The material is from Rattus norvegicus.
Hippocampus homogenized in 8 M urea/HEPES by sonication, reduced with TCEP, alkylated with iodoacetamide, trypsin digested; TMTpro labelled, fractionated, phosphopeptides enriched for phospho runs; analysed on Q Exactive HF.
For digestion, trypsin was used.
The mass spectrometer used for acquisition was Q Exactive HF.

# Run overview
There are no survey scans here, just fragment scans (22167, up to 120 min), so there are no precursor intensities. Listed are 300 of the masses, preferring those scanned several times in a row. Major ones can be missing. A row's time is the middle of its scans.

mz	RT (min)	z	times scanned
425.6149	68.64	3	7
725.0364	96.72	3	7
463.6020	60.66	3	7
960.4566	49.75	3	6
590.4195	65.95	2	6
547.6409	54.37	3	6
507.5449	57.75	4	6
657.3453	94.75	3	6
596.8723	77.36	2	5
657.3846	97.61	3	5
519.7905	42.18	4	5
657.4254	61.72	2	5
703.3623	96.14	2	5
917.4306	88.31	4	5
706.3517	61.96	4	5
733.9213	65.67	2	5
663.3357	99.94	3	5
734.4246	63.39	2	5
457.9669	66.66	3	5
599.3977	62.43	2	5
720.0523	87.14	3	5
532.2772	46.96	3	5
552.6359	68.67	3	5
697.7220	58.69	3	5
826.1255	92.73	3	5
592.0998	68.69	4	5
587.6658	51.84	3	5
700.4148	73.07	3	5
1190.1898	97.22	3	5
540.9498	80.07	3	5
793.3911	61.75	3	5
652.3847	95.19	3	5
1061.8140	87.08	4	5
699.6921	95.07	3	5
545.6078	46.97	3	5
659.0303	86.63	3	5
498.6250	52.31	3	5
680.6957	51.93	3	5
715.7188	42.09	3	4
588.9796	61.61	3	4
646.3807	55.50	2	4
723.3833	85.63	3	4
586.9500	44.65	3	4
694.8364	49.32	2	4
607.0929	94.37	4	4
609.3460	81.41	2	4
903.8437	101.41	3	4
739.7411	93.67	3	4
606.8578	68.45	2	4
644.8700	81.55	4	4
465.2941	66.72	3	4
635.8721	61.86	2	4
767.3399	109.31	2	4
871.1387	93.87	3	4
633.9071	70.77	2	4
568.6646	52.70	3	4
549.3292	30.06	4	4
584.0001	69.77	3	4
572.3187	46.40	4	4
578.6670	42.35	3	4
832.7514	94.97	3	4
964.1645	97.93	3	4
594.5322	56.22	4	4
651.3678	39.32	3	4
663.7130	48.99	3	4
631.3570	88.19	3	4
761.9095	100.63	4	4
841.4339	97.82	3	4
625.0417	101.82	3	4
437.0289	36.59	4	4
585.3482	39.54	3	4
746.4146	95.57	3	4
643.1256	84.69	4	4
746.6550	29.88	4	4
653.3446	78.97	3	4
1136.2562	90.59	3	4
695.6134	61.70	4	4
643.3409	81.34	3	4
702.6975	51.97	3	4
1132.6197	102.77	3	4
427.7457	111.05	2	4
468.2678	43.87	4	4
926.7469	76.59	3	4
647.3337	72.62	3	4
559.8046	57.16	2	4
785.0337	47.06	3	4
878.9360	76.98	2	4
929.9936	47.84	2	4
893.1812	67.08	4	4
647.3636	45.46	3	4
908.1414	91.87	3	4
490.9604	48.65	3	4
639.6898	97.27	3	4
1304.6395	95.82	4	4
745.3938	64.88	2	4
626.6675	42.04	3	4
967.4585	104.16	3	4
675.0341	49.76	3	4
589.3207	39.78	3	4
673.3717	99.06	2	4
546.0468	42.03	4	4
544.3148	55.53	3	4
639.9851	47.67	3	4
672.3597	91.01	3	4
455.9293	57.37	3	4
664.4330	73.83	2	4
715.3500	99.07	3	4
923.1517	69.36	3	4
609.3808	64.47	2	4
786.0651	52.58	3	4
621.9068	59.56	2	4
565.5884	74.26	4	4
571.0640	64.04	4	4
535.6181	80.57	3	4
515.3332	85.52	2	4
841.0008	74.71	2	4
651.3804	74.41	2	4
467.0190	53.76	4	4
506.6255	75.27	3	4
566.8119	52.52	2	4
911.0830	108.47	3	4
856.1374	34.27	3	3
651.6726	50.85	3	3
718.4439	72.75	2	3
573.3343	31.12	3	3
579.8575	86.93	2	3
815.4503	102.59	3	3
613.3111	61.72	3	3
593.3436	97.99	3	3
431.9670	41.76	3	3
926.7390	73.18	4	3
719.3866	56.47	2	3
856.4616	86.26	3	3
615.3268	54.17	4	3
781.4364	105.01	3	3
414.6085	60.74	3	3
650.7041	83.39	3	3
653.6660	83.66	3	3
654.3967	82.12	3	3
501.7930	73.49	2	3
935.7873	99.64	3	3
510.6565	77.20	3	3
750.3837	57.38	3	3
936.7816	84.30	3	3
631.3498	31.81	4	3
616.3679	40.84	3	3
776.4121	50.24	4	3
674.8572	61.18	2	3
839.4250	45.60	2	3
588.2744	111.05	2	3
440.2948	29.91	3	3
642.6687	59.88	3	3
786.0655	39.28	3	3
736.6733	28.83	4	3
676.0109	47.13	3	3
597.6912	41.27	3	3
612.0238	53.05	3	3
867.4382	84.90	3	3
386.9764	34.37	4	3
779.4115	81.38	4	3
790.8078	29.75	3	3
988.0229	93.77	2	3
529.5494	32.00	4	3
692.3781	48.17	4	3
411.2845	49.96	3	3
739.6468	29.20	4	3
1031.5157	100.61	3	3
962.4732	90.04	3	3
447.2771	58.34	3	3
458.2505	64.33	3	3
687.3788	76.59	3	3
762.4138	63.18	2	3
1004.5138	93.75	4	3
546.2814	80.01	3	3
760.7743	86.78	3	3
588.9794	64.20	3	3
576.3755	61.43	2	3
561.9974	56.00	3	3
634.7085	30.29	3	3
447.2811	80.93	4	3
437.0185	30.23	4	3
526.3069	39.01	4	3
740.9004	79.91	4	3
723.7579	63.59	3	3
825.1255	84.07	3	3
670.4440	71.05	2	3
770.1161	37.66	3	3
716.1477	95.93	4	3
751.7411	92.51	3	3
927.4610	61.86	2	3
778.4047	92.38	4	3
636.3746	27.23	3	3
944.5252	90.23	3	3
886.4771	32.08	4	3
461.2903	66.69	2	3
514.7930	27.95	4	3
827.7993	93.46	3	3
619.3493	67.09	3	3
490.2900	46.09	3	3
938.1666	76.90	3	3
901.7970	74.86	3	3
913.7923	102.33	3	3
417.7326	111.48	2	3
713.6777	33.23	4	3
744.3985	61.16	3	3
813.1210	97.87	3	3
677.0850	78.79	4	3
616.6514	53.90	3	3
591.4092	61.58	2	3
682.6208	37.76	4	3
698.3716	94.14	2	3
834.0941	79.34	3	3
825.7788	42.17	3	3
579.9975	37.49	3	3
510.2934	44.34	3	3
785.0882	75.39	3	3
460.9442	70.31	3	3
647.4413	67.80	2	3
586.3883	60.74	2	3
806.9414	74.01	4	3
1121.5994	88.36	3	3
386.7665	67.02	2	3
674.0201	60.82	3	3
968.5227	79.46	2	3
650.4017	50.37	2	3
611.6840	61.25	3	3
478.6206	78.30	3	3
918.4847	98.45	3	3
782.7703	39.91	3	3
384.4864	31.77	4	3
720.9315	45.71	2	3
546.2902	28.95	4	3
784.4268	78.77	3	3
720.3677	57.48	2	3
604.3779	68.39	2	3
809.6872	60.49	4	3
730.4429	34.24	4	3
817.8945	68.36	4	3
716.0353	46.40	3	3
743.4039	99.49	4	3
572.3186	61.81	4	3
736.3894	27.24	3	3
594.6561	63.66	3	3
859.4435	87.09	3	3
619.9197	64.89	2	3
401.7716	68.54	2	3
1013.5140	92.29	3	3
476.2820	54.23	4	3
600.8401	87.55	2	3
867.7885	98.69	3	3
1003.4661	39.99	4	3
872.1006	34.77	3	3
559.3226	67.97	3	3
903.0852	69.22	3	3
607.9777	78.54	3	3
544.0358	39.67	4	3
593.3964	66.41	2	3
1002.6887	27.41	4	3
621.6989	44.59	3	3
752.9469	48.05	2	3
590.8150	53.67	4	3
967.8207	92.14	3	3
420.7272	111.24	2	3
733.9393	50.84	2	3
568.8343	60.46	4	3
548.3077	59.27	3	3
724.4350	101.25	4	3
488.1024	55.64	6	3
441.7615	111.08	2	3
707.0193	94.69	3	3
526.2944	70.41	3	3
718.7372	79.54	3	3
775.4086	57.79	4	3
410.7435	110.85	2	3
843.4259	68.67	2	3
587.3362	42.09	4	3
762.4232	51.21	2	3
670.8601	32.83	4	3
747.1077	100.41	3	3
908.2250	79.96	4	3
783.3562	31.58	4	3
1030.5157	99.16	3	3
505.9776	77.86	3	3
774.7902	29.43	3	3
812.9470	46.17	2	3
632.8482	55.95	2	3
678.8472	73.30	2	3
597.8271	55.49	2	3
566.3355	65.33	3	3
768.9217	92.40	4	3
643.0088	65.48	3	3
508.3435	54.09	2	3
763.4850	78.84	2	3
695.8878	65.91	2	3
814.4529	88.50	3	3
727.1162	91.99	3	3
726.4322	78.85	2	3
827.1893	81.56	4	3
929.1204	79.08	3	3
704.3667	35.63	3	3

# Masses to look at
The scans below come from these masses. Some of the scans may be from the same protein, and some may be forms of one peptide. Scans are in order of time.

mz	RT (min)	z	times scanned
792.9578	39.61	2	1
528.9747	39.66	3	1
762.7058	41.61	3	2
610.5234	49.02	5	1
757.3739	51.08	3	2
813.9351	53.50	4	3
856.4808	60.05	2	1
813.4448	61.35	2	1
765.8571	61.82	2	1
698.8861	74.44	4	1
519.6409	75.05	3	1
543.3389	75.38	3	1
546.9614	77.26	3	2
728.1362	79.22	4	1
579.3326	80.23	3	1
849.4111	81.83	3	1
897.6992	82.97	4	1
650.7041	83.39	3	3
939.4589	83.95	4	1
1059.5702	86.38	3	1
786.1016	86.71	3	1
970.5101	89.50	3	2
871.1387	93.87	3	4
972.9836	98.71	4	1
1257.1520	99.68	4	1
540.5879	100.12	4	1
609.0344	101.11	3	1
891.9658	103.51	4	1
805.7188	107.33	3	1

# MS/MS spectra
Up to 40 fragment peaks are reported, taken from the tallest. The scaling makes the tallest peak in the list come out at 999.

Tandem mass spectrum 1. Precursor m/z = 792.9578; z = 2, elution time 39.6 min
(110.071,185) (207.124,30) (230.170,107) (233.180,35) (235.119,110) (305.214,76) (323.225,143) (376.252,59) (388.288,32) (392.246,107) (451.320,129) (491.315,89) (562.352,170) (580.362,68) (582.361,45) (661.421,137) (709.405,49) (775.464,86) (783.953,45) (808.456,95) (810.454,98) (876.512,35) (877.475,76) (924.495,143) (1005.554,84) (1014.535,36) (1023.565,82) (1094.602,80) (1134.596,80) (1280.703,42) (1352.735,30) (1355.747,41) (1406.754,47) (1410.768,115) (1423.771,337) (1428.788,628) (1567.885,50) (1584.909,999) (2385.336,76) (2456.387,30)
Interpreted peaks: 451.32 is y1, 580.36 is y2, 709.41 is y3, 810.45 is y4, 924.50 is y5, 1023.57 is y6, 1094.60 is y7, 392.25 is b1, 491.32 is b2, 562.35 is b3, 661.42 is b4, 775.46 is b5, 876.51 is b6, 1005.55 is b7, 1134.60 is b8, 783.95 is precursor-H2O²⁺, 1584.91 is precursor, 305.21 is whole tag
Plausible peptides:
#1 [+304.2071]-SVAVNTEEK[+304.2071]	0.99
Protein: SH3-containing GRB2-like protein 3-interacting protein 1 (Sgip1, P0DJJ3)

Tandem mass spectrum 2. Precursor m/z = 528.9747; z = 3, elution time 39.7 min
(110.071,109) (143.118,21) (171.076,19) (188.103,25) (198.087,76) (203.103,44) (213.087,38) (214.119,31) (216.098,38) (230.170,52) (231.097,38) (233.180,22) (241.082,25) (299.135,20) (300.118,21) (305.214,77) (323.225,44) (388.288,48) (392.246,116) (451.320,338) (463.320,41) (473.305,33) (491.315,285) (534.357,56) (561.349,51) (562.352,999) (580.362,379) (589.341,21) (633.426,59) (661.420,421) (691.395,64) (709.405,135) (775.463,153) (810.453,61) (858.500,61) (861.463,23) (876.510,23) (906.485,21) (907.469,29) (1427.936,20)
The same neutral mass as scan 1, in a different charge state and at about the same time. Recurring here: that scan's b3, b4, b5, b6, y1, y2, y3 and y4.
Interpreted peaks: 451.32 is y1, 580.36 is y2, 709.41 is y3, 810.45 is y4, 392.25 is b1, 491.32 is b2, 562.35 is b3, 661.42 is b4, 775.46 is b5, 876.51 is b6, 691.40 is y3-H2O, 906.49 is y5-H2O, 907.47 is y5-NH3, 473.31 is b2-H2O, 858.50 is b6-H2O, 463.32 is a2, 534.36 is a3, 633.43 is a4, 188.10 is internal NT-CO, 198.09 is internal NT-H2O, 203.10 is internal TE-CO, 213.09 is internal TE-H2O, 214.12 is internal VN, 216.10 is internal NT, 231.10 is internal TE, 305.21 is whole tag
Plausible peptides:
#1 [+304.2071]-SVAVNTEEK[+304.2071]	0.99
Protein: SH3-containing GRB2-like protein 3-interacting protein 1 (Sgip1, P0DJJ3)

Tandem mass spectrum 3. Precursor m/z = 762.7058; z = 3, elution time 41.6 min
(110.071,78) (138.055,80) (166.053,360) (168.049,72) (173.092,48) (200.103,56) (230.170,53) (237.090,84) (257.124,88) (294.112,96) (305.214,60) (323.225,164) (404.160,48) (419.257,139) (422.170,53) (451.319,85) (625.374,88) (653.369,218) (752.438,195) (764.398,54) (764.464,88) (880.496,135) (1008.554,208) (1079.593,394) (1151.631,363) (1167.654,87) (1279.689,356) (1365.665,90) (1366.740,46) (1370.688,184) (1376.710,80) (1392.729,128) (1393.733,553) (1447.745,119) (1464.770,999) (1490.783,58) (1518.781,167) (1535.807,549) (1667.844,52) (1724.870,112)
Interpreted peaks: 166.05 is y1, 237.09 is y2, 294.11 is y3, 422.17 is y4, 419.26 is b1, 653.37 is b3, 752.44 is b4, 880.50 is b5, 1008.55 is b6, 1079.59 is b7, 1392.73 is b10, 173.09 is y2-CH4SO, 404.16 is y4-H2O, 625.37 is a3, 200.10 is internal GAA, 257.12 is internal NAA, 110.07 is imm(H), 305.21 is whole tag
Plausible peptides:
#1 [+304.2071]-NPHVQQAAQNAAMGAAQGAM[+15.9949]	0.99
Protein: Secretory carrier-associated membrane protein 5 (Scamp5, Q9JKE3)

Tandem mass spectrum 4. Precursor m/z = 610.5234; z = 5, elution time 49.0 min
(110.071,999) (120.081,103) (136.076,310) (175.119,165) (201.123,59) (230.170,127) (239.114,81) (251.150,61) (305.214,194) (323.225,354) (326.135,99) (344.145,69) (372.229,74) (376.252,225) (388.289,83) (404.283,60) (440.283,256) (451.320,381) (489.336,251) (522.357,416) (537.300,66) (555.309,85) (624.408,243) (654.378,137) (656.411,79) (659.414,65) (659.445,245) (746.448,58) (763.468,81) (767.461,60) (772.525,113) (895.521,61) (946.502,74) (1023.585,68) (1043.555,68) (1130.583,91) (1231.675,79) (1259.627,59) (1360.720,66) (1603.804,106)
Interpreted peaks: 451.32 is y1, 522.36 is y2, 659.41 is y3, 746.45 is y4, 555.31 is b2, 654.38 is b3, 767.46 is b4, 895.52 is b5, 1023.59 is b6, 1231.68 is b8, 1360.72 is b9, 1603.80 is b12, 537.30 is b2-H2O, 440.28 is a1, 110.07 is imm(H), 136.08 is imm(Y), 305.21 is whole tag
Plausible peptides:
#1 [+304.2071]-YSVLQQHAEADGVEALDTASHAK[+304.2071]	0.99
Protein: Sortilin (Sort1, O54861)

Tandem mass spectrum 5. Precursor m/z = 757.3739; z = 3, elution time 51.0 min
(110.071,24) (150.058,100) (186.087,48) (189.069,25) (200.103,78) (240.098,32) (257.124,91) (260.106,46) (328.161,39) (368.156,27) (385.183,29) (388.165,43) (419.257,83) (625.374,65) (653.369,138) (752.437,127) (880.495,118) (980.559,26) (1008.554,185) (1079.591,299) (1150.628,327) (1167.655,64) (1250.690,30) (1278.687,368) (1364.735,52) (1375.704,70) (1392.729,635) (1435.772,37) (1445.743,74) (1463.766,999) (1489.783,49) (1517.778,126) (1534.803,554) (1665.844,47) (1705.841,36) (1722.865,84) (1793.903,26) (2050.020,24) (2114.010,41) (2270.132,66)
Against scan 3, this peptide measures about 16.00 Da lighter. Recurring here: scan 3's b1, b3, b4, b5, b6, b7 and b10. Shifted by that mass: that scan's y1 to 150.06.
Interpreted peaks: 150.06 is y1, 419.26 is b1, 653.37 is b3, 752.44 is b4, 880.50 is b5, 1008.55 is b6, 1079.59 is b7, 1150.63 is b8, 1278.69 is b9, 1392.73 is b10, 1463.77 is b11, 1534.80 is b12, 1665.84 is b13, 1722.87 is b14, 1793.90 is b15, 2050.02 is b18, 260.11 is y3-H2O, 388.17 is y4-H2O, 1375.70 is b10-NH3, 1517.78 is b12-NH3, 1705.84 is b14-NH3, 625.37 is a3, 980.56 is a6, 1250.69 is a9, 1364.74 is a10, 1435.77 is a11, 186.09 is internal NA, 189.07 is internal MG, 200.10 is internal QA, 257.12 is internal QQ, 328.16 is internal QQA, 385.18 is internal AAQN, 110.07 is imm(H)
Plausible peptides:
#1 [+304.2071]-NPHVQQAAQNAAMGAAQGAM	0.99
Protein: Secretory carrier-associated membrane protein 5 (Scamp5, Q9JKE3)

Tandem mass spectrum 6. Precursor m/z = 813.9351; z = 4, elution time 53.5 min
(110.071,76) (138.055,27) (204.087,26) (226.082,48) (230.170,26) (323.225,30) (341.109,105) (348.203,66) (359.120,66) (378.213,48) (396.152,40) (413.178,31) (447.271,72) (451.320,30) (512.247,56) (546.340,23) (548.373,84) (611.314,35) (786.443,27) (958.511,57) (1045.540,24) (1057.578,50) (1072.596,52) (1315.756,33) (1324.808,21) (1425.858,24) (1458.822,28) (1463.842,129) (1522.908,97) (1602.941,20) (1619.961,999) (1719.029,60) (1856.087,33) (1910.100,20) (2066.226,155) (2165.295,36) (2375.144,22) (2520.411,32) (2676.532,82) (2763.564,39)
Interpreted peaks: 451.32 is y1, 548.37 is y2, 1324.81 is y6, 1425.86 is y7, 1522.91 is y8, 1619.96 is y9, 1719.03 is y10, 1856.09 is y11, 2066.23 is y13, 2165.30 is y14, 2676.53 is y19, 2763.56 is y20, 359.12 is b3, 1602.94 is y9-NH3, 226.08 is b2-H2O, 341.11 is b3-H2O, 348.20 is internal PIH, 413.18 is internal PSNN, 447.27 is internal VPIH, 512.25 is internal PSNNV, 611.31 is internal PSNNVV, 110.07 is imm(H)
Plausible peptides:
#1 ENDMSPSNNVVPIHVPPTTENK[+304.2071]PK[+304.2071]	0.99
Protein: Ras-related protein Rab-11A (Rab11a, P62494)

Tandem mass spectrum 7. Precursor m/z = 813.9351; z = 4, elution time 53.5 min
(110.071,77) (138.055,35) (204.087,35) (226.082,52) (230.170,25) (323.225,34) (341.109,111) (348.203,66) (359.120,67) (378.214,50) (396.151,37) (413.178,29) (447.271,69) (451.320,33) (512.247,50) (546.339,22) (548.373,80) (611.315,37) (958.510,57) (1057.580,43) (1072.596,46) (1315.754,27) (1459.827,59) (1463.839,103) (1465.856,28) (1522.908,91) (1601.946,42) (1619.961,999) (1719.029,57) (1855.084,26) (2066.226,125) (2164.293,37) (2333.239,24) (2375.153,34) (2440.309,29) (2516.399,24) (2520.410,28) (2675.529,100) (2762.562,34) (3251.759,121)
Same precursor as scan 6 and at about the same time. The peaks in common include that scan's b3, y1, y2, y8, y9, y10 and y13.
Interpreted peaks: 451.32 is y1, 548.37 is y2, 1522.91 is y8, 1619.96 is y9, 1719.03 is y10, 2066.23 is y13, 359.12 is b3, 1601.95 is y9-H2O, 226.08 is b2-H2O, 341.11 is b3-H2O, 348.20 is internal PIH, 413.18 is internal PSNN, 447.27 is internal VPIH, 512.25 is internal PSNNV, 611.32 is internal PSNNVV, 110.07 is imm(H)
Plausible peptides:
#1 ENDMSPSNNVVPIHVPPTTENK[+304.2071]PK[+304.2071]	0.90
Protein: Ras-related protein Rab-11A (Rab11a, P62494)

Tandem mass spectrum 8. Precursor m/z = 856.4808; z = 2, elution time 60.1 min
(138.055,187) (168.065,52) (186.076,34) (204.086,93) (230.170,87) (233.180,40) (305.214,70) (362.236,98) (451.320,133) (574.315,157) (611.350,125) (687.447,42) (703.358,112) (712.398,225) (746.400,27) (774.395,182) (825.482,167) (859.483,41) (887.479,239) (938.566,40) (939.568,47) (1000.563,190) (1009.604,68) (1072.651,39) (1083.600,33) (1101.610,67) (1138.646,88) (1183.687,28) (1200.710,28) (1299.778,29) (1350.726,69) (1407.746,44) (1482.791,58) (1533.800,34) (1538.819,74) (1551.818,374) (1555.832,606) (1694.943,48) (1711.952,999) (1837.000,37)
Interpreted peaks: 451.32 is y1, 611.35 is y2, 712.40 is y3, 825.48 is y4, 938.57 is y5, 1009.60 is y6, 1138.65 is y7, 1350.73 is y9, 362.24 is b1, 574.32 is b3, 703.36 is b4, 774.40 is b5, 887.48 is b6, 1000.56 is b7, 1101.61 is b8, 1083.60 is b8-H2O, 746.40 is a5, 859.48 is a6, 1711.95 is precursor, 305.21 is whole tag, 939.57 is y5 isotope
Plausible peptides:
#1 [+304.2071]-GPDEALLTC[+57.0215]K[+304.2071]	0.99
Protein: Tetratricopeptide repeat protein 7B (Ttc7b, A0A8I6A7F1)

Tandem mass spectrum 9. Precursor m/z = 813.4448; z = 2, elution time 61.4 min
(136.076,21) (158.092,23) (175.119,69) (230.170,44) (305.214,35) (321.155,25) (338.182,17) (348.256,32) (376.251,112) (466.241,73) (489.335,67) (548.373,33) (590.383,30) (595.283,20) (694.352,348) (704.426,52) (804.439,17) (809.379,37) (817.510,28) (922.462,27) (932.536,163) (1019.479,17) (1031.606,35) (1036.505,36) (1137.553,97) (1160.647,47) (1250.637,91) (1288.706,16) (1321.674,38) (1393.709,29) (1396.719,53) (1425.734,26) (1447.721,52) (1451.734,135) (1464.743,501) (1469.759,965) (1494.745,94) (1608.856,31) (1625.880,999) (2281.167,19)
Interpreted peaks: 175.12 is y1, 338.18 is y2, 466.24 is y3, 595.28 is y4, 694.35 is y5, 809.38 is y6, 922.46 is y7, 1036.51 is y8, 1137.55 is y9, 1250.64 is y10, 376.25 is b1, 489.34 is b2, 590.38 is b3, 704.43 is b4, 817.51 is b5, 932.54 is b6, 1031.61 is b7, 1160.65 is b8, 1288.71 is b9, 158.09 is y1-NH3, 321.16 is y2-NH3, 1019.48 is y8-NH3, 348.26 is a1, 804.44 is precursor-H2O²⁺, 1625.88 is precursor, 136.08 is imm(Y), 305.21 is whole tag
Plausible peptides:
#1 [+304.2071]-AITNLDVEQYR	0.99
Protein: Glycerol-3-phosphate dehydrogenase, mitochondrial (Gpd2, P35571)

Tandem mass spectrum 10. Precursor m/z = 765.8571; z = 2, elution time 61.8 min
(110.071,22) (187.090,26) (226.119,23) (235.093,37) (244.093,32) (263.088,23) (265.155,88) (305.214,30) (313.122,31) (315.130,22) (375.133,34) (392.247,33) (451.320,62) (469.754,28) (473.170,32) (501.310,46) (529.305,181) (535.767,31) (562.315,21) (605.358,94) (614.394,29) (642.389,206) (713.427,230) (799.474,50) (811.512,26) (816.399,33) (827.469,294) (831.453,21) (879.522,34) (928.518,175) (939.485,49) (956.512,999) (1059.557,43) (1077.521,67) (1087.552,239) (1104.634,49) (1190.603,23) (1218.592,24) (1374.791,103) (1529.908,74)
Interpreted peaks: 313.12 is y2, 392.25 is b1, 529.31 is b2, 642.39 is b3, 713.43 is b4, 827.47 is b5, 956.51 is b6, 1087.55 is b7, 1218.59 is b8, 939.49 is b6-NH3, 469.75 is b6-H2O²⁺, 535.77 is b7-NH3²⁺, 501.31 is a2, 614.39 is a3, 799.47 is a5, 928.52 is a6, 1059.56 is a7, 1190.60 is a8, 235.09 is internal MM-CO, 244.09 is internal NE, 263.09 is internal MM, 315.13 is internal ANE, 375.13 is internal NEM, 110.07 is imm(H), 305.21 is whole tag
Plausible peptides:
#1 [+304.2071]-SHLANEMMMY	0.99
Protein: cGMP-dependent 3',5'-cyclic phosphodiesterase (Pde2a, Q01062)

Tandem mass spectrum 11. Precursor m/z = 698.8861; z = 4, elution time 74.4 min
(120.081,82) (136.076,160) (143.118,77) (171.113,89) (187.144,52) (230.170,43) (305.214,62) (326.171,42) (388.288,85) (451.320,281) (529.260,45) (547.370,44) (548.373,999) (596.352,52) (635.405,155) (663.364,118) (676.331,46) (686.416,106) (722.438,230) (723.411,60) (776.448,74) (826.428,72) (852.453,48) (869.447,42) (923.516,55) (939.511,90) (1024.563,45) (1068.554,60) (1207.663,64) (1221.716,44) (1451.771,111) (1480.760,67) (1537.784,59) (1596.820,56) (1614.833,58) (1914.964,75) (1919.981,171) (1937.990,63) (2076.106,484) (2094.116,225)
Interpreted peaks: 451.32 is y1, 548.37 is y2, 635.41 is y3, 722.44 is y4, 171.11 is b2, 529.26 is b5, 676.33 is b6, 1221.72 is b8, 1451.77 is b10, 1614.83 is b11, 1596.82 is b11-H2O, 143.12 is a2, 663.36 is internal K[+304.2071]DD, 776.45 is internal IK[+304.2071]DD, 826.43 is internal K[+304.2071]DDY, 120.08 is imm(F), 136.08 is imm(Y), 305.21 is whole tag
Plausible peptides:
#1 VAEQTFIK[+304.2071]DDYLETLSSPK[+304.2071]	0.99
Protein: SH3-containing GRB2-like protein 3-interacting protein 1 (Sgip1, P0DJJ3)

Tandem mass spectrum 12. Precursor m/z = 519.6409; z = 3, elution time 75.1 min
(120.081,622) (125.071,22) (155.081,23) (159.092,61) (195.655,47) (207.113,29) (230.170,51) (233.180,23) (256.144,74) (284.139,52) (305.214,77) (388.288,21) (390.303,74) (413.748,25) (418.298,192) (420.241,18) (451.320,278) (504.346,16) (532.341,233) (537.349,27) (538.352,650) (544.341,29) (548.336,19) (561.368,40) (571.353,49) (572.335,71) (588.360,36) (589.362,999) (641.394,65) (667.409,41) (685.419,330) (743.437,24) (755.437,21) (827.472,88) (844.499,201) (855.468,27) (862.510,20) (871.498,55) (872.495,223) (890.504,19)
Interpreted peaks: 451.32 is y1, 538.35 is y2, 685.42 is y3, 871.50 is y4, 418.30 is b1, 532.34 is b2, 589.36 is b3, 872.50 is b5, 667.41 is y3-H2O, 571.35 is b3-H2O, 572.34 is b3-NH3, 855.47 is b5-NH3, 390.30 is a1, 504.35 is a2, 561.37 is a3, 844.50 is a5, 155.08 is internal GP, 256.14 is internal PW-CO, 284.14 is internal PW, 120.08 is imm(F), 159.09 is imm(W), 305.21 is whole tag
Plausible peptides:
#1 [+304.2071]-INGPWFSK[+304.2071]	0.99
Protein: cGMP-dependent 3',5'-cyclic phosphodiesterase (Pde2a, Q01062)

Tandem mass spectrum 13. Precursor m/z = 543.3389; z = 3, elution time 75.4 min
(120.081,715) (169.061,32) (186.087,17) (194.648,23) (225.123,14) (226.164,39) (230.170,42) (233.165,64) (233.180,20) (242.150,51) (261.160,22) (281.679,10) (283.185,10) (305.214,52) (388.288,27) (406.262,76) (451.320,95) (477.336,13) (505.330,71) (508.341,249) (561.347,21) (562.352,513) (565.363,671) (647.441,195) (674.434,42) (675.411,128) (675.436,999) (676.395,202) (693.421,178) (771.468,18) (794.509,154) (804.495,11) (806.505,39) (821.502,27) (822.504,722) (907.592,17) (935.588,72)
Interpreted peaks: 451.32 is y1, 226.16 is y1²⁺, 508.34 is y2, 565.36 is y3, 283.19 is y3²⁺, 693.42 is y4, 806.51 is y5, 406.26 is b1, 505.33 is b2, 562.35 is b3, 675.44 is b4, 822.50 is b5, 935.59 is b6, 675.41 is y4-H2O, 676.40 is y4-NH3, 804.50 is b5-H2O, 477.34 is a2, 647.44 is a4, 794.51 is a5, 907.59 is a6, 186.09 is internal QG, 233.17 is internal LF-CO, 242.15 is internal LQ, 261.16 is internal LF, 120.08 is imm(F), 305.21 is whole tag
Plausible peptides:
#1 [+304.2071]-TVGLFLQGGK[+304.2071]	0.99
Protein: Glycerol-3-phosphate dehydrogenase, mitochondrial (Gpd2, P35571)

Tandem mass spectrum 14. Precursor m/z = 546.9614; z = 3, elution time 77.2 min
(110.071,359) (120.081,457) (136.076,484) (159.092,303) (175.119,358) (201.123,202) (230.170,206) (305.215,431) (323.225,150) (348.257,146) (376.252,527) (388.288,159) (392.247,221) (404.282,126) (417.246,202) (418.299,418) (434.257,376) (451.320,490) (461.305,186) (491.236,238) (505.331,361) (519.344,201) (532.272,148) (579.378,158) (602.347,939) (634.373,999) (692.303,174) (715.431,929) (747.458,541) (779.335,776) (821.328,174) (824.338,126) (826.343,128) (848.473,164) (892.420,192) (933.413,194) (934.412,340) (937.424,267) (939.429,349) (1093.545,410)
Interpreted peaks: 175.12 is y1, 417.25 is y3, 532.27 is y4, 692.30 is y5, 779.34 is y6, 892.42 is y7, 392.25 is b1, 505.33 is b2, 634.37 is b3, 747.46 is b4, 305.22 is whole tag
Plausible peptides:
#1 [+304.2071]-SLELLSC[+57.0215]DLER	0.99
Protein: RCG37902 (Lrrc8b, A6K5Q4)

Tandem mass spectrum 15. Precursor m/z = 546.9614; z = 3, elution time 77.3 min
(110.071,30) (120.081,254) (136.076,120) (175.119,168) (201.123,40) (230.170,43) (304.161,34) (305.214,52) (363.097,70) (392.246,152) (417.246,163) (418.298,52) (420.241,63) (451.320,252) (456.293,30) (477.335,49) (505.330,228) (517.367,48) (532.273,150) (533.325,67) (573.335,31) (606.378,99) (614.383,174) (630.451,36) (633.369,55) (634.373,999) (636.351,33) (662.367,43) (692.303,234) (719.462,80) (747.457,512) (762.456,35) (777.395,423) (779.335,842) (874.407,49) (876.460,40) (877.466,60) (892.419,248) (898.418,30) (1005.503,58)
Same precursor as scan 14 and at about the same time. Shared peaks include scan 14's b3, b4, y1, y3, y4, y5, y6 and y7.
Interpreted peaks: 175.12 is y1, 304.16 is y2, 417.25 is y3, 532.27 is y4, 692.30 is y5, 779.34 is y6, 892.42 is y7, 1005.50 is y8, 392.25 is b1, 505.33 is b2, 634.37 is b3, 747.46 is b4, 874.41 is y7-H2O, 477.34 is a2, 606.38 is a3, 719.46 is a4, 201.12 is internal LS, 363.10 is internal SC[+57.0215]D, 305.21 is whole tag
Plausible peptides:
#1 [+304.2071]-SLELLSC[+57.0215]DLER	0.99
Protein: RCG37902 (Lrrc8b, A6K5Q4)

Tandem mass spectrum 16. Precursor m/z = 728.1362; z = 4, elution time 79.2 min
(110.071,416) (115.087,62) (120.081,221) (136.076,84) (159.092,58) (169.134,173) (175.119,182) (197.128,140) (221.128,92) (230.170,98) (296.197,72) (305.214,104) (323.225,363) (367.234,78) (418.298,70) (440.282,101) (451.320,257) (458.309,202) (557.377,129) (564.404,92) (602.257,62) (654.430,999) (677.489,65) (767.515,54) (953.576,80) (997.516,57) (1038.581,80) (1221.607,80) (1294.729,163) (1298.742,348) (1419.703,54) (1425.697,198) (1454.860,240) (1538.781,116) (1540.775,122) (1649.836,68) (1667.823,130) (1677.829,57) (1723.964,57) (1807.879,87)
Interpreted peaks: 175.12 is y1, 458.31 is y4, 557.38 is y5, 654.43 is y6, 767.52 is y7, 953.58 is y9, 1221.61 is b8, 1425.70 is b10, 1538.78 is b11, 1667.82 is b12, 169.13 is internal PV-CO, 197.13 is internal PV, 296.20 is internal PVV, 367.23 is internal PVVA, 110.07 is imm(H), 120.08 is imm(F), 305.21 is whole tag
Plausible peptides:
#1 [+304.2071]-TFSHELSDFGLESTTGEIPVVAIR	0.90
Protein: Protein disulfide-isomerase A3 (Pdia3, P11598)

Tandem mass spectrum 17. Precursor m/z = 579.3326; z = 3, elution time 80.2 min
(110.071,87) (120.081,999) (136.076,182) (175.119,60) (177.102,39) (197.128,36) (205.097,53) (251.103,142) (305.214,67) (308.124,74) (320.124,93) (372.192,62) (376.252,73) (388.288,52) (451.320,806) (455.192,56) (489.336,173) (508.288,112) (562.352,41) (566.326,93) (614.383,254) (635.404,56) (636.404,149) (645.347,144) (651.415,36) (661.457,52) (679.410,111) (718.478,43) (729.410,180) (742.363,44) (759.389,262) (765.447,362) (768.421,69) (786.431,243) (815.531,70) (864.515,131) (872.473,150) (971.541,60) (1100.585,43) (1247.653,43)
Interpreted peaks: 175.12 is y1, 508.29 is y4, 645.35 is y5, 759.39 is y6, 872.47 is y7, 971.54 is y8, 1100.59 is y9, 1247.65 is y10, 376.25 is b1, 489.34 is b2, 636.40 is b3, 765.45 is b4, 864.52 is b5, 742.36 is y6-NH3, 110.07 is imm(H), 120.08 is imm(F), 305.21 is whole tag
Plausible peptides:
#1 [+304.2071]-ALFEVINHSFVR	0.99
Protein: Sorting nexin-27 (Snx27, Q8K4V4)

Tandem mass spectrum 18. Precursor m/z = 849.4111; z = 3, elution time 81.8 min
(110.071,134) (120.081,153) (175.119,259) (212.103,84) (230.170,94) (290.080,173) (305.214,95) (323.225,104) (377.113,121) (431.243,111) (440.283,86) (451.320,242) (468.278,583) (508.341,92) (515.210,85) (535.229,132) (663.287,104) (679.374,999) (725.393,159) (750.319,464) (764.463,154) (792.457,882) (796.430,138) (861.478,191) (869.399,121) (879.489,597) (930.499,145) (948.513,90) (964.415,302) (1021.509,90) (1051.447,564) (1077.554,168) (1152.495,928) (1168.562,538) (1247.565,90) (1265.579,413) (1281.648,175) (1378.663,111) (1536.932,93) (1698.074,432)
Interpreted peaks: 175.12 is y1, 535.23 is y4, 663.29 is y5, 750.32 is y6, 964.42 is y8, 1051.45 is y9, 1152.50 is y10, 1265.58 is y11, 1378.66 is y12, 468.28 is b1, 679.37 is b3, 792.46 is b4, 879.49 is b5, 1168.56 is b7, 1281.65 is b8, 1247.57 is y11-H2O, 861.48 is b5-H2O, 1021.51 is b6-H2O, 440.28 is a1, 764.46 is a4, 212.10 is internal PN, 290.08 is internal C[+57.0215]E, 377.11 is internal SC[+57.0215]E, 305.21 is whole tag
Plausible peptides:
#1 [+304.2071]-YPNISC[+57.0215]ELLTSDVSQMNDR	0.99
Protein: Protein phosphatase 6, regulatory subunit 3 (Ppp6r3, A0ABK0LZ23)

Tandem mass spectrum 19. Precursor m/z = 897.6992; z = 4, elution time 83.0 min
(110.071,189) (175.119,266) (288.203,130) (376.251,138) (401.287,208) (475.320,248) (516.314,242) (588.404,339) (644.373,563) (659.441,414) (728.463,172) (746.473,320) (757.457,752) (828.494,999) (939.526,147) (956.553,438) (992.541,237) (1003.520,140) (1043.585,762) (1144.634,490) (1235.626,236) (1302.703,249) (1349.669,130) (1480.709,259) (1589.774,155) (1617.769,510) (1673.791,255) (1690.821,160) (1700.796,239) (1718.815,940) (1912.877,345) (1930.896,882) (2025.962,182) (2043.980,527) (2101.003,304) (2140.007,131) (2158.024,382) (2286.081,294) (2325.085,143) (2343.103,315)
Interpreted peaks: 175.12 is y1, 288.20 is y2, 401.29 is y3, 516.31 is y4, 644.37 is y5, 757.46 is y6, 828.49 is y7, 956.55 is y8, 1043.59 is y9, 1144.63 is y10, 1302.70 is y12, 376.25 is b1, 475.32 is b2, 588.40 is b3, 659.44 is b4, 746.47 is b5, 992.54 is b7, 1235.63 is b9, 1349.67 is b10, 1480.71 is b11, 1617.77 is b12, 1718.82 is b13, 1930.90 is b15, 2043.98 is b16, 2101.00 is b17, 2158.02 is b18, 2286.08 is b19, 2343.10 is b20, 939.53 is y8-NH3, 728.46 is b5-H2O, 1700.80 is b13-H2O, 1912.88 is b15-H2O, 2025.96 is b16-H2O, 2140.01 is b18-H2O, 2325.09 is b20-H2O, 1589.77 is a12, 1690.82 is a13, 110.07 is imm(H)
Plausible peptides:
#1 [+304.2071]-AVLASMDNENMHTPDIGGQGTTSQAIQDIIR	0.99
Protein: Isocitrate dehydrogenase [NAD] subunit gamma 1, mitochondrial (Idh3g, P41565)

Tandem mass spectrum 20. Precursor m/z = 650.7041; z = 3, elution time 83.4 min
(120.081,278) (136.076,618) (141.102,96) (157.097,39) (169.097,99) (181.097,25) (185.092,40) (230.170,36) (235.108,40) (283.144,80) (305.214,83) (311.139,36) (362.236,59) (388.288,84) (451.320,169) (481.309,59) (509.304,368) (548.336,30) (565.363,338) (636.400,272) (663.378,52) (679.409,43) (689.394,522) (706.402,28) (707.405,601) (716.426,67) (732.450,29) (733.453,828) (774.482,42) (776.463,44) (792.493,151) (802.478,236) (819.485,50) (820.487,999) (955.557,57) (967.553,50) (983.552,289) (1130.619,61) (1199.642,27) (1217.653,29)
Interpreted peaks: 451.32 is y1, 565.36 is y2, 636.40 is y3, 733.45 is y4, 967.55 is y6, 362.24 is b1, 509.30 is b2, 707.41 is b4, 820.49 is b5, 983.55 is b6, 1130.62 is b7, 1217.65 is b8, 548.34 is y2-NH3, 716.43 is y4-NH3, 689.39 is b4-H2O, 802.48 is b5-H2O, 1199.64 is b8-H2O, 481.31 is a2, 679.41 is a4, 792.49 is a5, 955.56 is a6, 141.10 is internal PA-CO, 157.10 is internal SP-CO, 169.10 is internal PA, 185.09 is internal SP, 235.11 is internal FS, 283.14 is internal YF-CO, 311.14 is internal YF, 120.08 is imm(F), 136.08 is imm(Y), 305.21 is whole tag
Plausible peptides:
#1 [+304.2071]-GFPTIYFSPANK[+304.2071]	0.99
Protein: Protein disulfide-isomerase A3 (Pdia3, P11598)

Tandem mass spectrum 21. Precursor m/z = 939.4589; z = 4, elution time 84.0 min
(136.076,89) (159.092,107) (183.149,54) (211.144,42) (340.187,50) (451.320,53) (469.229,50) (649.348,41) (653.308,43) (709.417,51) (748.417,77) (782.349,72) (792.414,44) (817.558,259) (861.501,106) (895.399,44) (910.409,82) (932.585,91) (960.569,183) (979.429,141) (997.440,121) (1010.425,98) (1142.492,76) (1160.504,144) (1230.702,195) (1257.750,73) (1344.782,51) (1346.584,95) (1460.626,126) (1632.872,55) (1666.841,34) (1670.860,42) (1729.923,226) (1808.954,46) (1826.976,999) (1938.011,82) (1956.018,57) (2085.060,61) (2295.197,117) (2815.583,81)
Interpreted peaks: 451.32 is y1, 817.56 is y4, 932.59 is y5, 1257.75 is y8, 1344.78 is y9, 1632.87 is y11, 1729.92 is y12, 1826.98 is y13, 1956.02 is y14, 2085.06 is y15, 2295.20 is y17, 653.31 is b3, 782.35 is b4, 910.41 is b5, 997.44 is b6, 1160.50 is b7, 1346.58 is b8, 1460.63 is b9, 1808.95 is y13-H2O, 1938.01 is y14-H2O, 979.43 is b6-H2O, 1142.49 is b7-H2O, 183.15 is internal PL-CO, 211.14 is internal PL, 340.19 is internal PLE, 469.23 is internal PLEE, 136.08 is imm(Y), 159.09 is imm(W)
Plausible peptides:
#1 [+304.2071]-GMC[+57.0215]EQSYWNPLEEPPC[+57.0215]QSPLDDPLRK[+304.2071]	0.99
Protein: Tetratricopeptide repeat protein 7B (Ttc7b, A0A8I6A7F1)

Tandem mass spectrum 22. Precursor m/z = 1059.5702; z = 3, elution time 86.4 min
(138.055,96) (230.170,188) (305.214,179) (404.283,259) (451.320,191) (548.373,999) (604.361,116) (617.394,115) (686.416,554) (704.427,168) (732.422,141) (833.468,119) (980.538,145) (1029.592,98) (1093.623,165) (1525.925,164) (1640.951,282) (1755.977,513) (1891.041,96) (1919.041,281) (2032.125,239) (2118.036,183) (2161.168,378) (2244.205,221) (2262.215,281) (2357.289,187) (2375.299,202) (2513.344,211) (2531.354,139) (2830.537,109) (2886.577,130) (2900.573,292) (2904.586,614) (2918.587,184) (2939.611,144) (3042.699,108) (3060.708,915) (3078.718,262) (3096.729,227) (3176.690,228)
Interpreted peaks: 451.32 is y1, 548.37 is y2, 404.28 is b1, 604.36 is b3, 732.42 is b4, 833.47 is b5, 980.54 is b6, 1093.62 is b7, 1525.93 is b8, 1640.95 is b9, 1755.98 is b10, 1919.04 is b11, 2032.13 is b12, 2161.17 is b13, 2262.22 is b14, 2375.30 is b15, 617.39 is y3-H3PO4, 704.43 is y4-H3PO4, 2244.21 is b14-H2O, 2357.29 is b15-H2O, 2531.35 is b17-H3PO4, 1891.04 is a11, 3176.69 is precursor, 305.21 is whole tag
Plausible peptides:
#1 [+304.2071]-VAEQTFIK[+304.2071]DDYLETLSS[+79.9663]PK[+304.2071]	0.95
Protein: SH3-containing GRB2-like protein 3-interacting protein 1 (Sgip1, P0DJJ3)

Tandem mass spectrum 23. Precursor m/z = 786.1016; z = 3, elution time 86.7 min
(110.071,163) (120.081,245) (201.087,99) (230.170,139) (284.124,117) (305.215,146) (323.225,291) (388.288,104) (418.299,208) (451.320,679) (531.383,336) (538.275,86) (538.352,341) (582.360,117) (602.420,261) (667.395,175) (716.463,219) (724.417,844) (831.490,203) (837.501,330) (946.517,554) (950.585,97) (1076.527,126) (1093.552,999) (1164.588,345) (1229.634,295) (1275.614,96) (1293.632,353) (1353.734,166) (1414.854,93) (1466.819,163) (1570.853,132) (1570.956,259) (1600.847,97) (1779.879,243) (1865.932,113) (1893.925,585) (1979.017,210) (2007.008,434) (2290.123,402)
Interpreted peaks: 451.32 is y1, 538.35 is y2, 667.40 is y3, 724.42 is y4, 837.50 is y5, 950.59 is y6, 418.30 is b1, 531.38 is b2, 602.42 is b3, 716.46 is b4, 831.49 is b5, 946.52 is b6, 1093.55 is b7, 1164.59 is b8, 1293.63 is b9, 1076.53 is b7-NH3, 1229.63 is b9-CH4SO, 1275.61 is b9-H2O, 201.09 is internal AE, 305.22 is whole tag
Plausible peptides:
#1 [+304.2071]-LIANDDM[+15.9949]AELLLGESK[+304.2071]	0.99
Protein: Tetratricopeptide repeat protein 7B (Ttc7b, A0A8I6A7F1)

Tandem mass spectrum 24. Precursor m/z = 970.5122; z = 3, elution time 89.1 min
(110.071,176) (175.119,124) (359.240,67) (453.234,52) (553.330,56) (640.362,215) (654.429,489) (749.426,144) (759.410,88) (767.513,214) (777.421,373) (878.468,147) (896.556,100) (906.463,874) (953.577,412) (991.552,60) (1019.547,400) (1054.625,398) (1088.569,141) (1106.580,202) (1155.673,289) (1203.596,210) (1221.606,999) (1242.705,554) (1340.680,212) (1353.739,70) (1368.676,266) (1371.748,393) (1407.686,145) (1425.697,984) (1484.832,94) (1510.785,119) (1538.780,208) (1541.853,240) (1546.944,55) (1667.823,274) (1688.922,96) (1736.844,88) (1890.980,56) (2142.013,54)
The same neutral mass as scan 16, in a different charge state, but 10 min later. The peaks in common include that scan's b8, b10, b11, b12, y1, y6, y7 and y9.
Interpreted peaks: 175.12 is y1, 359.24 is y3, 654.43 is y6, 767.51 is y7, 896.56 is y8, 953.58 is y9, 1054.63 is y10, 1155.67 is y11, 1242.71 is y12, 1371.75 is y13, 1484.83 is y14, 1541.85 is y15, 1688.92 is y16, 1890.98 is y18, 553.33 is b2, 640.36 is b3, 777.42 is b4, 906.46 is b5, 1019.55 is b6, 1106.58 is b7, 1221.61 is b8, 1368.68 is b9, 1425.70 is b10, 1538.78 is b11, 1667.82 is b12, 1353.74 is y13-H2O, 759.41 is b4-H2O, 1088.57 is b7-H2O, 1203.60 is b8-H2O, 1407.69 is b10-H2O, 1736.84 is b13-H2O, 749.43 is a4, 878.47 is a5, 991.55 is a6, 1340.68 is a9, 1510.79 is a11, 110.07 is imm(H)
Plausible peptides:
#1 [+304.2071]-TFSHELSDFGLESTTGEIPVVAIR	0.99
Protein: Protein disulfide-isomerase A3 (Pdia3, P11598)

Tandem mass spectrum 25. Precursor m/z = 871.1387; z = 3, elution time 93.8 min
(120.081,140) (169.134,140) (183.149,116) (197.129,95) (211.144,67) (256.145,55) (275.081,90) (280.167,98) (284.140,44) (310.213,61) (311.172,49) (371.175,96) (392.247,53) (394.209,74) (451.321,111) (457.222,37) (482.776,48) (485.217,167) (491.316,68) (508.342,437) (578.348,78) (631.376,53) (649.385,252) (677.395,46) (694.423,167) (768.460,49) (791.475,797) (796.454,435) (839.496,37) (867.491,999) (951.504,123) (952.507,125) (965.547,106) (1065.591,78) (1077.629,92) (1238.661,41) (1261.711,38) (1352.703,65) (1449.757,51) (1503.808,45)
Interpreted peaks: 451.32 is y1, 508.34 is y2, 694.42 is y3, 791.48 is y4, 951.50 is y5, 392.25 is b1, 491.32 is b2, 578.35 is b3, 649.39 is b4, 796.45 is b5, 867.49 is b6, 1077.63 is b8, 677.40 is y3-NH3, 631.38 is b4-H2O, 768.46 is a5, 839.50 is a6, 169.13 is internal PV-CO, 183.15 is internal PI-CO, 197.13 is internal PV, 211.14 is internal PI, 256.15 is internal PW-CO, 275.08 is internal C[+57.0215]N, 284.14 is internal PW, 310.21 is internal PVL, 311.17 is internal NPV, 371.18 is internal PIC[+57.0215], 485.22 is internal PIC[+57.0215]N, 120.08 is imm(F), 952.51 is y5 isotope
Plausible peptides:
#1 [+304.2071]-SVSAFAPIC[+57.0215]NPVLC[+57.0215]PWGK[+304.2071]	0.99
Protein: S-formylglutathione hydrolase (Esd, B0BNE5)

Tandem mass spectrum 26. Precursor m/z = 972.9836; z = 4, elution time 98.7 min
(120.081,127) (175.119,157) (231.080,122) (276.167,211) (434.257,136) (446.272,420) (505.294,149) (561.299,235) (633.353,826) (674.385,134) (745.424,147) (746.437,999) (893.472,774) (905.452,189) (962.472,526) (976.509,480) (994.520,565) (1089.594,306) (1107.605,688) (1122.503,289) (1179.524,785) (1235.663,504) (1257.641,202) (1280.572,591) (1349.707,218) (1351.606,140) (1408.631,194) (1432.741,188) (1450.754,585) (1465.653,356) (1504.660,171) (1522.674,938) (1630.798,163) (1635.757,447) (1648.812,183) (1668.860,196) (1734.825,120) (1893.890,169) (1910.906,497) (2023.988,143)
Interpreted peaks: 175.12 is y1, 276.17 is y2, 446.27 is y4, 561.30 is y5, 674.39 is y6, 745.42 is y7, 905.45 is y8, 962.47 is y9, 1122.50 is y10, 1179.52 is y11, 1280.57 is y12, 1351.61 is y13, 1408.63 is y14, 1465.65 is y15, 1522.67 is y16, 1635.76 is y17, 1734.83 is y18, 434.26 is b1, 505.29 is b2, 633.35 is b3, 746.44 is b4, 893.47 is b5, 994.52 is b6, 1107.61 is b7, 1235.66 is b8, 1349.71 is b9, 1450.75 is b10, 1504.66 is y16-H2O, 976.51 is b6-H2O, 1089.59 is b7-H2O, 1432.74 is b10-H2O, 1648.81 is b12-H2O, 1910.91 is b14-H2O, 2023.99 is b15-H2O, 120.08 is imm(F)
Plausible peptides:
#1 [+304.2071]-EAQLM[+15.9949]TLQNTSEFDILVIGGGATGC[+57.0215]GC[+57.0215]ALDAVTR	0.99
Protein: Glycerol-3-phosphate dehydrogenase, mitochondrial (Gpd2, P35571)

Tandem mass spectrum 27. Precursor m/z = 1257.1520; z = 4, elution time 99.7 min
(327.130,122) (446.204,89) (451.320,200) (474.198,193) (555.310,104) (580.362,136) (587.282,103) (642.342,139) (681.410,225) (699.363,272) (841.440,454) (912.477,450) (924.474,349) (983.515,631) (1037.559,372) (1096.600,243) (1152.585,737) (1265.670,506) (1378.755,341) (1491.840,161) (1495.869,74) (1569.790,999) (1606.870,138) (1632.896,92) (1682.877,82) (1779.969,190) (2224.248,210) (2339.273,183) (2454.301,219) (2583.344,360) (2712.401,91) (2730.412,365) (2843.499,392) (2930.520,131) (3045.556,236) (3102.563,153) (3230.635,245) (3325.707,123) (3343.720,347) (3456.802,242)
Interpreted peaks: 451.32 is y1, 580.36 is y2, 681.41 is y3, 841.44 is y4, 912.48 is y5, 983.52 is y6, 1096.60 is y7, 1569.79 is y11, 1682.88 is y12, 555.31 is b2, 642.34 is b3, 699.36 is b4, 924.47 is b6, 1037.56 is b7, 1152.59 is b8, 1265.67 is b9, 1378.76 is b10, 1491.84 is b11, 1606.87 is b12, 2224.25 is b15, 2339.27 is b16, 2454.30 is b17, 2583.34 is b18, 2730.41 is b19, 2843.50 is b20, 2930.52 is b21, 3045.56 is b22, 3102.56 is b23, 3230.64 is b24, 3343.72 is b25, 3456.80 is b26, 2712.40 is b19-H2O, 3325.71 is b25-H2O, 327.13 is internal PDN, 474.20 is internal PDNF, 587.28 is internal PDNFI
Plausible peptides:
#1 [+304.2071]-SYSGPQIDILIDQGK[+304.2071]DDEFLSN[+0.9840]GQLLPDNFIAAC[+57.0215]TEK[+304.2071]	0.85
Protein: S-formylglutathione hydrolase (Esd, B0BNE5)

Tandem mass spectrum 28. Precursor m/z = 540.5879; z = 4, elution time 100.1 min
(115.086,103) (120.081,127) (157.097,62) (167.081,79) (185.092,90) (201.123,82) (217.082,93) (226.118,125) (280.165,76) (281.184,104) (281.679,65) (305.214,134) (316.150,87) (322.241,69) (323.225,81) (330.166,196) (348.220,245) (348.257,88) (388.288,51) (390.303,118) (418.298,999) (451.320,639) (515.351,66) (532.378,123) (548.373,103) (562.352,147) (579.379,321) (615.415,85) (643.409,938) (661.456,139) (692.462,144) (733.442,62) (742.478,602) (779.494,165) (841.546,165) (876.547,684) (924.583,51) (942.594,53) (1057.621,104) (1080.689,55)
Interpreted peaks: 451.32 is y1, 579.38 is y2, 692.46 is y3, 779.49 is y4, 876.55 is y5, 418.30 is b1, 515.35 is b2, 643.41 is b3, 742.48 is b4, 841.55 is b5, 942.59 is b6, 1057.62 is b7, 562.35 is y2-NH3, 281.68 is y2-NH3²⁺, 924.58 is b6-H2O, 390.30 is a1, 615.42 is a3, 157.10 is internal PS-CO, 167.08 is internal PS-H2O, 185.09 is internal PS, 201.12 is internal VT, 217.08 is internal TD, 226.12 is internal PQ, 316.15 is internal VTD, 330.17 is internal TDL, 305.21 is whole tag
Plausible peptides:
#1 [+304.2071]-IPQVVTDLLPSLQK[+304.2071]	0.99
Protein: RCG37902 (Lrrc8b, A6K5Q4)

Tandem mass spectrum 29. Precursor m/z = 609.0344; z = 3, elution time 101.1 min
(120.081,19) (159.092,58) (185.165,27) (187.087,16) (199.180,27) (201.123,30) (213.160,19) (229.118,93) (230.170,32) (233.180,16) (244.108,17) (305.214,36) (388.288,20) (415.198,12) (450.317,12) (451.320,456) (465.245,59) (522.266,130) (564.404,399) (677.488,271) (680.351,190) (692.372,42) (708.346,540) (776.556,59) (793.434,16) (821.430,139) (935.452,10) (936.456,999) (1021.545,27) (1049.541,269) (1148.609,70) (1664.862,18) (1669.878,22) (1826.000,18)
Interpreted peaks: 451.32 is y1, 564.40 is y2, 677.49 is y3, 776.56 is y4, 465.25 is b1, 522.27 is b2, 708.35 is b3, 821.43 is b4, 936.46 is b5, 1049.54 is b6, 1148.61 is b7, 680.35 is a3, 793.43 is a4, 1021.55 is a6, 185.17 is internal LV-CO, 201.12 is internal LD-CO, 213.16 is internal LV, 229.12 is internal LD, 244.11 is internal GW, 415.20 is internal WLD, 159.09 is imm(W), 305.21 is whole tag
Plausible peptides:
#1 [+304.2071]-C[+57.0215]GWLDLVLLK[+304.2071]	0.99
Protein: Adenylosuccinate synthetase isozyme 2 (Adss2, A6JGD7)

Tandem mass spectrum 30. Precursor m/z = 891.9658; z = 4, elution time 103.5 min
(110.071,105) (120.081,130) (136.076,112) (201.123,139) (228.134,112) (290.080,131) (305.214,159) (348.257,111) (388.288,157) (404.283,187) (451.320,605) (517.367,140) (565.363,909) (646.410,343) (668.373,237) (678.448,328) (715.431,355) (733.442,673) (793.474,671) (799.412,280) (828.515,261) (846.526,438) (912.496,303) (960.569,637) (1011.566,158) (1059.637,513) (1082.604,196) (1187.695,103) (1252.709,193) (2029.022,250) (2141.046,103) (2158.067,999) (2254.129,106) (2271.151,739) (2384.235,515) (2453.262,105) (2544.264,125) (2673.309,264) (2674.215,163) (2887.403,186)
Interpreted peaks: 451.32 is y1, 565.36 is y2, 678.45 is y3, 793.47 is y4, 404.28 is b1, 517.37 is b2, 646.41 is b3, 733.44 is b4, 846.53 is b5, 960.57 is b6, 1059.64 is b7, 1187.70 is b8, 2029.02 is b15, 2158.07 is b16, 2271.15 is b17, 2384.24 is b18, 2544.26 is b19, 2673.31 is b20, 2887.40 is b22, 715.43 is b4-H2O, 828.52 is b5-H2O, 2141.05 is b16-NH3, 2254.13 is b17-NH3, 201.12 is internal SI, 228.13 is internal IN, 290.08 is internal C[+57.0215]E, 110.07 is imm(H), 305.21 is whole tag
Plausible peptides:
#1 [+304.2071]-VLESINVQMDEDTLHEILC[+57.0215]EVDLNK[+304.2071]	0.99
Protein: Glycerol-3-phosphate dehydrogenase, mitochondrial (Gpd2, P35571)

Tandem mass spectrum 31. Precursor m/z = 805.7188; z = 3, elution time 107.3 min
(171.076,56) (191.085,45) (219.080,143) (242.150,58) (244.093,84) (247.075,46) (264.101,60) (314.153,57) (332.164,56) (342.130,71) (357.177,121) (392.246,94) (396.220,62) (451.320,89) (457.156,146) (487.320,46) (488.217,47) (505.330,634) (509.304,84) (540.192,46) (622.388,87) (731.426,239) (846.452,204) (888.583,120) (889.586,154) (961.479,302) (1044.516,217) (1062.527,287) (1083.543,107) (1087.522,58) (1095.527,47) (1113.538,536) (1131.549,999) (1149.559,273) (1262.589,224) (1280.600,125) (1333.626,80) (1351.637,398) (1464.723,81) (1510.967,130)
Interpreted peaks: 264.10 is y2, 392.25 is b1, 505.33 is b2, 731.43 is b4, 846.45 is b5, 961.48 is b6, 1062.53 is b7, 1149.56 is b8, 1280.60 is b9, 1351.64 is b10, 1464.72 is b11, 247.08 is y2-NH3, 487.32 is b2-H2O, 1044.52 is b7-H2O, 1131.55 is b8-H2O, 1262.59 is b9-H2O, 1333.63 is b10-H2O, 191.09 is internal SM-CO, 219.08 is internal SM, 242.15 is internal LQ, 244.09 is internal QD, 314.15 is internal LSM-H2O, 332.16 is internal LSM, 342.13 is internal PED, 357.18 is internal LQD, 457.16 is internal PEDD, 488.22 is internal MLQD
Plausible peptides:
#1 [+304.2071]-SLPEDDTSMAILSMLQDMN	0.99
Protein: cGMP-dependent 3',5'-cyclic phosphodiesterase (Pde2a, Q01062)

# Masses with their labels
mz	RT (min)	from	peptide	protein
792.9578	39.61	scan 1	[+304.2071]-SVAVNTEEK[+304.2071]	Sgip1
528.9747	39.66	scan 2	[+304.2071]-SVAVNTEEK[+304.2071]	Sgip1
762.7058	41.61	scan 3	[+304.2071]-NPHVQQAAQNAAMGAAQGAM[+15.9949]	Scamp5
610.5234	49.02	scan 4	[+304.2071]-YSVLQQHAEADGVEALDTASHAK[+304.2071]	Sort1
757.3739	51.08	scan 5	[+304.2071]-NPHVQQAAQNAAMGAAQGAM	Scamp5
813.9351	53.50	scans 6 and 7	ENDMSPSNNVVPIHVPPTTENK[+304.2071]PK[+304.2071]	Rab11a
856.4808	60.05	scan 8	[+304.2071]-GPDEALLTC[+57.0215]K[+304.2071]	Ttc7b
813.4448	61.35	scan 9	[+304.2071]-AITNLDVEQYR	Gpd2
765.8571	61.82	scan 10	[+304.2071]-SHLANEMMMY	Pde2a
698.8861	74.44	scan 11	VAEQTFIK[+304.2071]DDYLETLSSPK[+304.2071]	Sgip1
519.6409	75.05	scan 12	[+304.2071]-INGPWFSK[+304.2071]	Pde2a
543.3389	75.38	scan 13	[+304.2071]-TVGLFLQGGK[+304.2071]	Gpd2
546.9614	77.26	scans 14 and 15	[+304.2071]-SLELLSC[+57.0215]DLER	Lrrc8b
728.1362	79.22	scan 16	[+304.2071]-TFSHELSDFGLESTTGEIPVVAIR	Pdia3
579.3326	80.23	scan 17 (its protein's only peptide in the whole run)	[+304.2071]-ALFEVINHSFVR	Snx27 (rests on one peptide)
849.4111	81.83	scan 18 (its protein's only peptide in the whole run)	[+304.2071]-YPNISC[+57.0215]ELLTSDVSQMNDR	Ppp6r3 (rests on one peptide)
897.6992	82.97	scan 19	[+304.2071]-AVLASMDNENMHTPDIGGQGTTSQAIQDIIR	Idh3g
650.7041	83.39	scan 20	[+304.2071]-GFPTIYFSPANK[+304.2071]	Pdia3
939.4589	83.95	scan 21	[+304.2071]-GMC[+57.0215]EQSYWNPLEEPPC[+57.0215]QSPLDDPLRK[+304.2071]	Ttc7b
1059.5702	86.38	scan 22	[+304.2071]-VAEQTFIK[+304.2071]DDYLETLSS[+79.9663]PK[+304.2071]	Sgip1
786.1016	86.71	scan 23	[+304.2071]-LIANDDM[+15.9949]AELLLGESK[+304.2071]	Ttc7b
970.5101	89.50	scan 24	[+304.2071]-TFSHELSDFGLESTTGEIPVVAIR	Pdia3
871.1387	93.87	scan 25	[+304.2071]-SVSAFAPIC[+57.0215]NPVLC[+57.0215]PWGK[+304.2071]	Esd
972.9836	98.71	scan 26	[+304.2071]-EAQLM[+15.9949]TLQNTSEFDILVIGGGATGC[+57.0215]GC[+57.0215]ALDAVTR	Gpd2
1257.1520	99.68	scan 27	[+304.2071]-SYSGPQIDILIDQGK[+304.2071]DDEFLSN[+0.9840]GQLLPDNFIAAC[+57.0215]TEK[+304.2071]	Esd
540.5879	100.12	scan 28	[+304.2071]-IPQVVTDLLPSLQK[+304.2071]	Lrrc8b
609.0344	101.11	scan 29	[+304.2071]-C[+57.0215]GWLDLVLLK[+304.2071]	Adss2
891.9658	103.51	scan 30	[+304.2071]-VLESINVQMDEDTLHEILC[+57.0215]EVDLNK[+304.2071]	Gpd2
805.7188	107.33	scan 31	[+304.2071]-SLPEDDTSMAILSMLQDMN	Pde2a

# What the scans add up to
- Scans 1, 2, 11 and 22: 2 peptides of SH3-containing GRB2-like protein 3-interacting protein 1 (Sgip1, P0DJJ3). These scans cover residues 303-311 and 382-400 of its 827 residues.
- Scans 8, 21 and 23: 3 peptides of Tetratricopeptide repeat protein 7B (Ttc7b, A0A8I6A7F1). These scans cover residues 37-52, 272-297 and 598-607 of its 914 residues.
- Scans 9, 13, 26 and 30: 4 peptides of Glycerol-3-phosphate dehydrogenase, mitochondrial (Gpd2, P35571). These scans cover residues 58-91, 125-135, 464-473 and 651-675 of its 727 residues.
- Scans 10, 12 and 31: 3 peptides of cGMP-dependent 3',5'-cyclic phosphodiesterase (Pde2a, Q01062). These scans cover residues 512-519, 552-561 and 597-615 of its 928 residues.
- Scans 14, 15 and 28: 2 peptides of RCG37902 (Lrrc8b, A6K5Q4). These scans cover residues 552-565 and 589-599 of its 803 residues.
- Scans 16, 20 and 24: 2 peptides of Protein disulfide-isomerase A3 (Pdia3, P11598). These scans cover residues 306-329 and 449-460 of its 505 residues.
- Scans 25 and 27: 2 peptides of S-formylglutathione hydrolase (Esd, B0BNE5). These scans cover residues 168-185 and 210-246 of its 282 residues.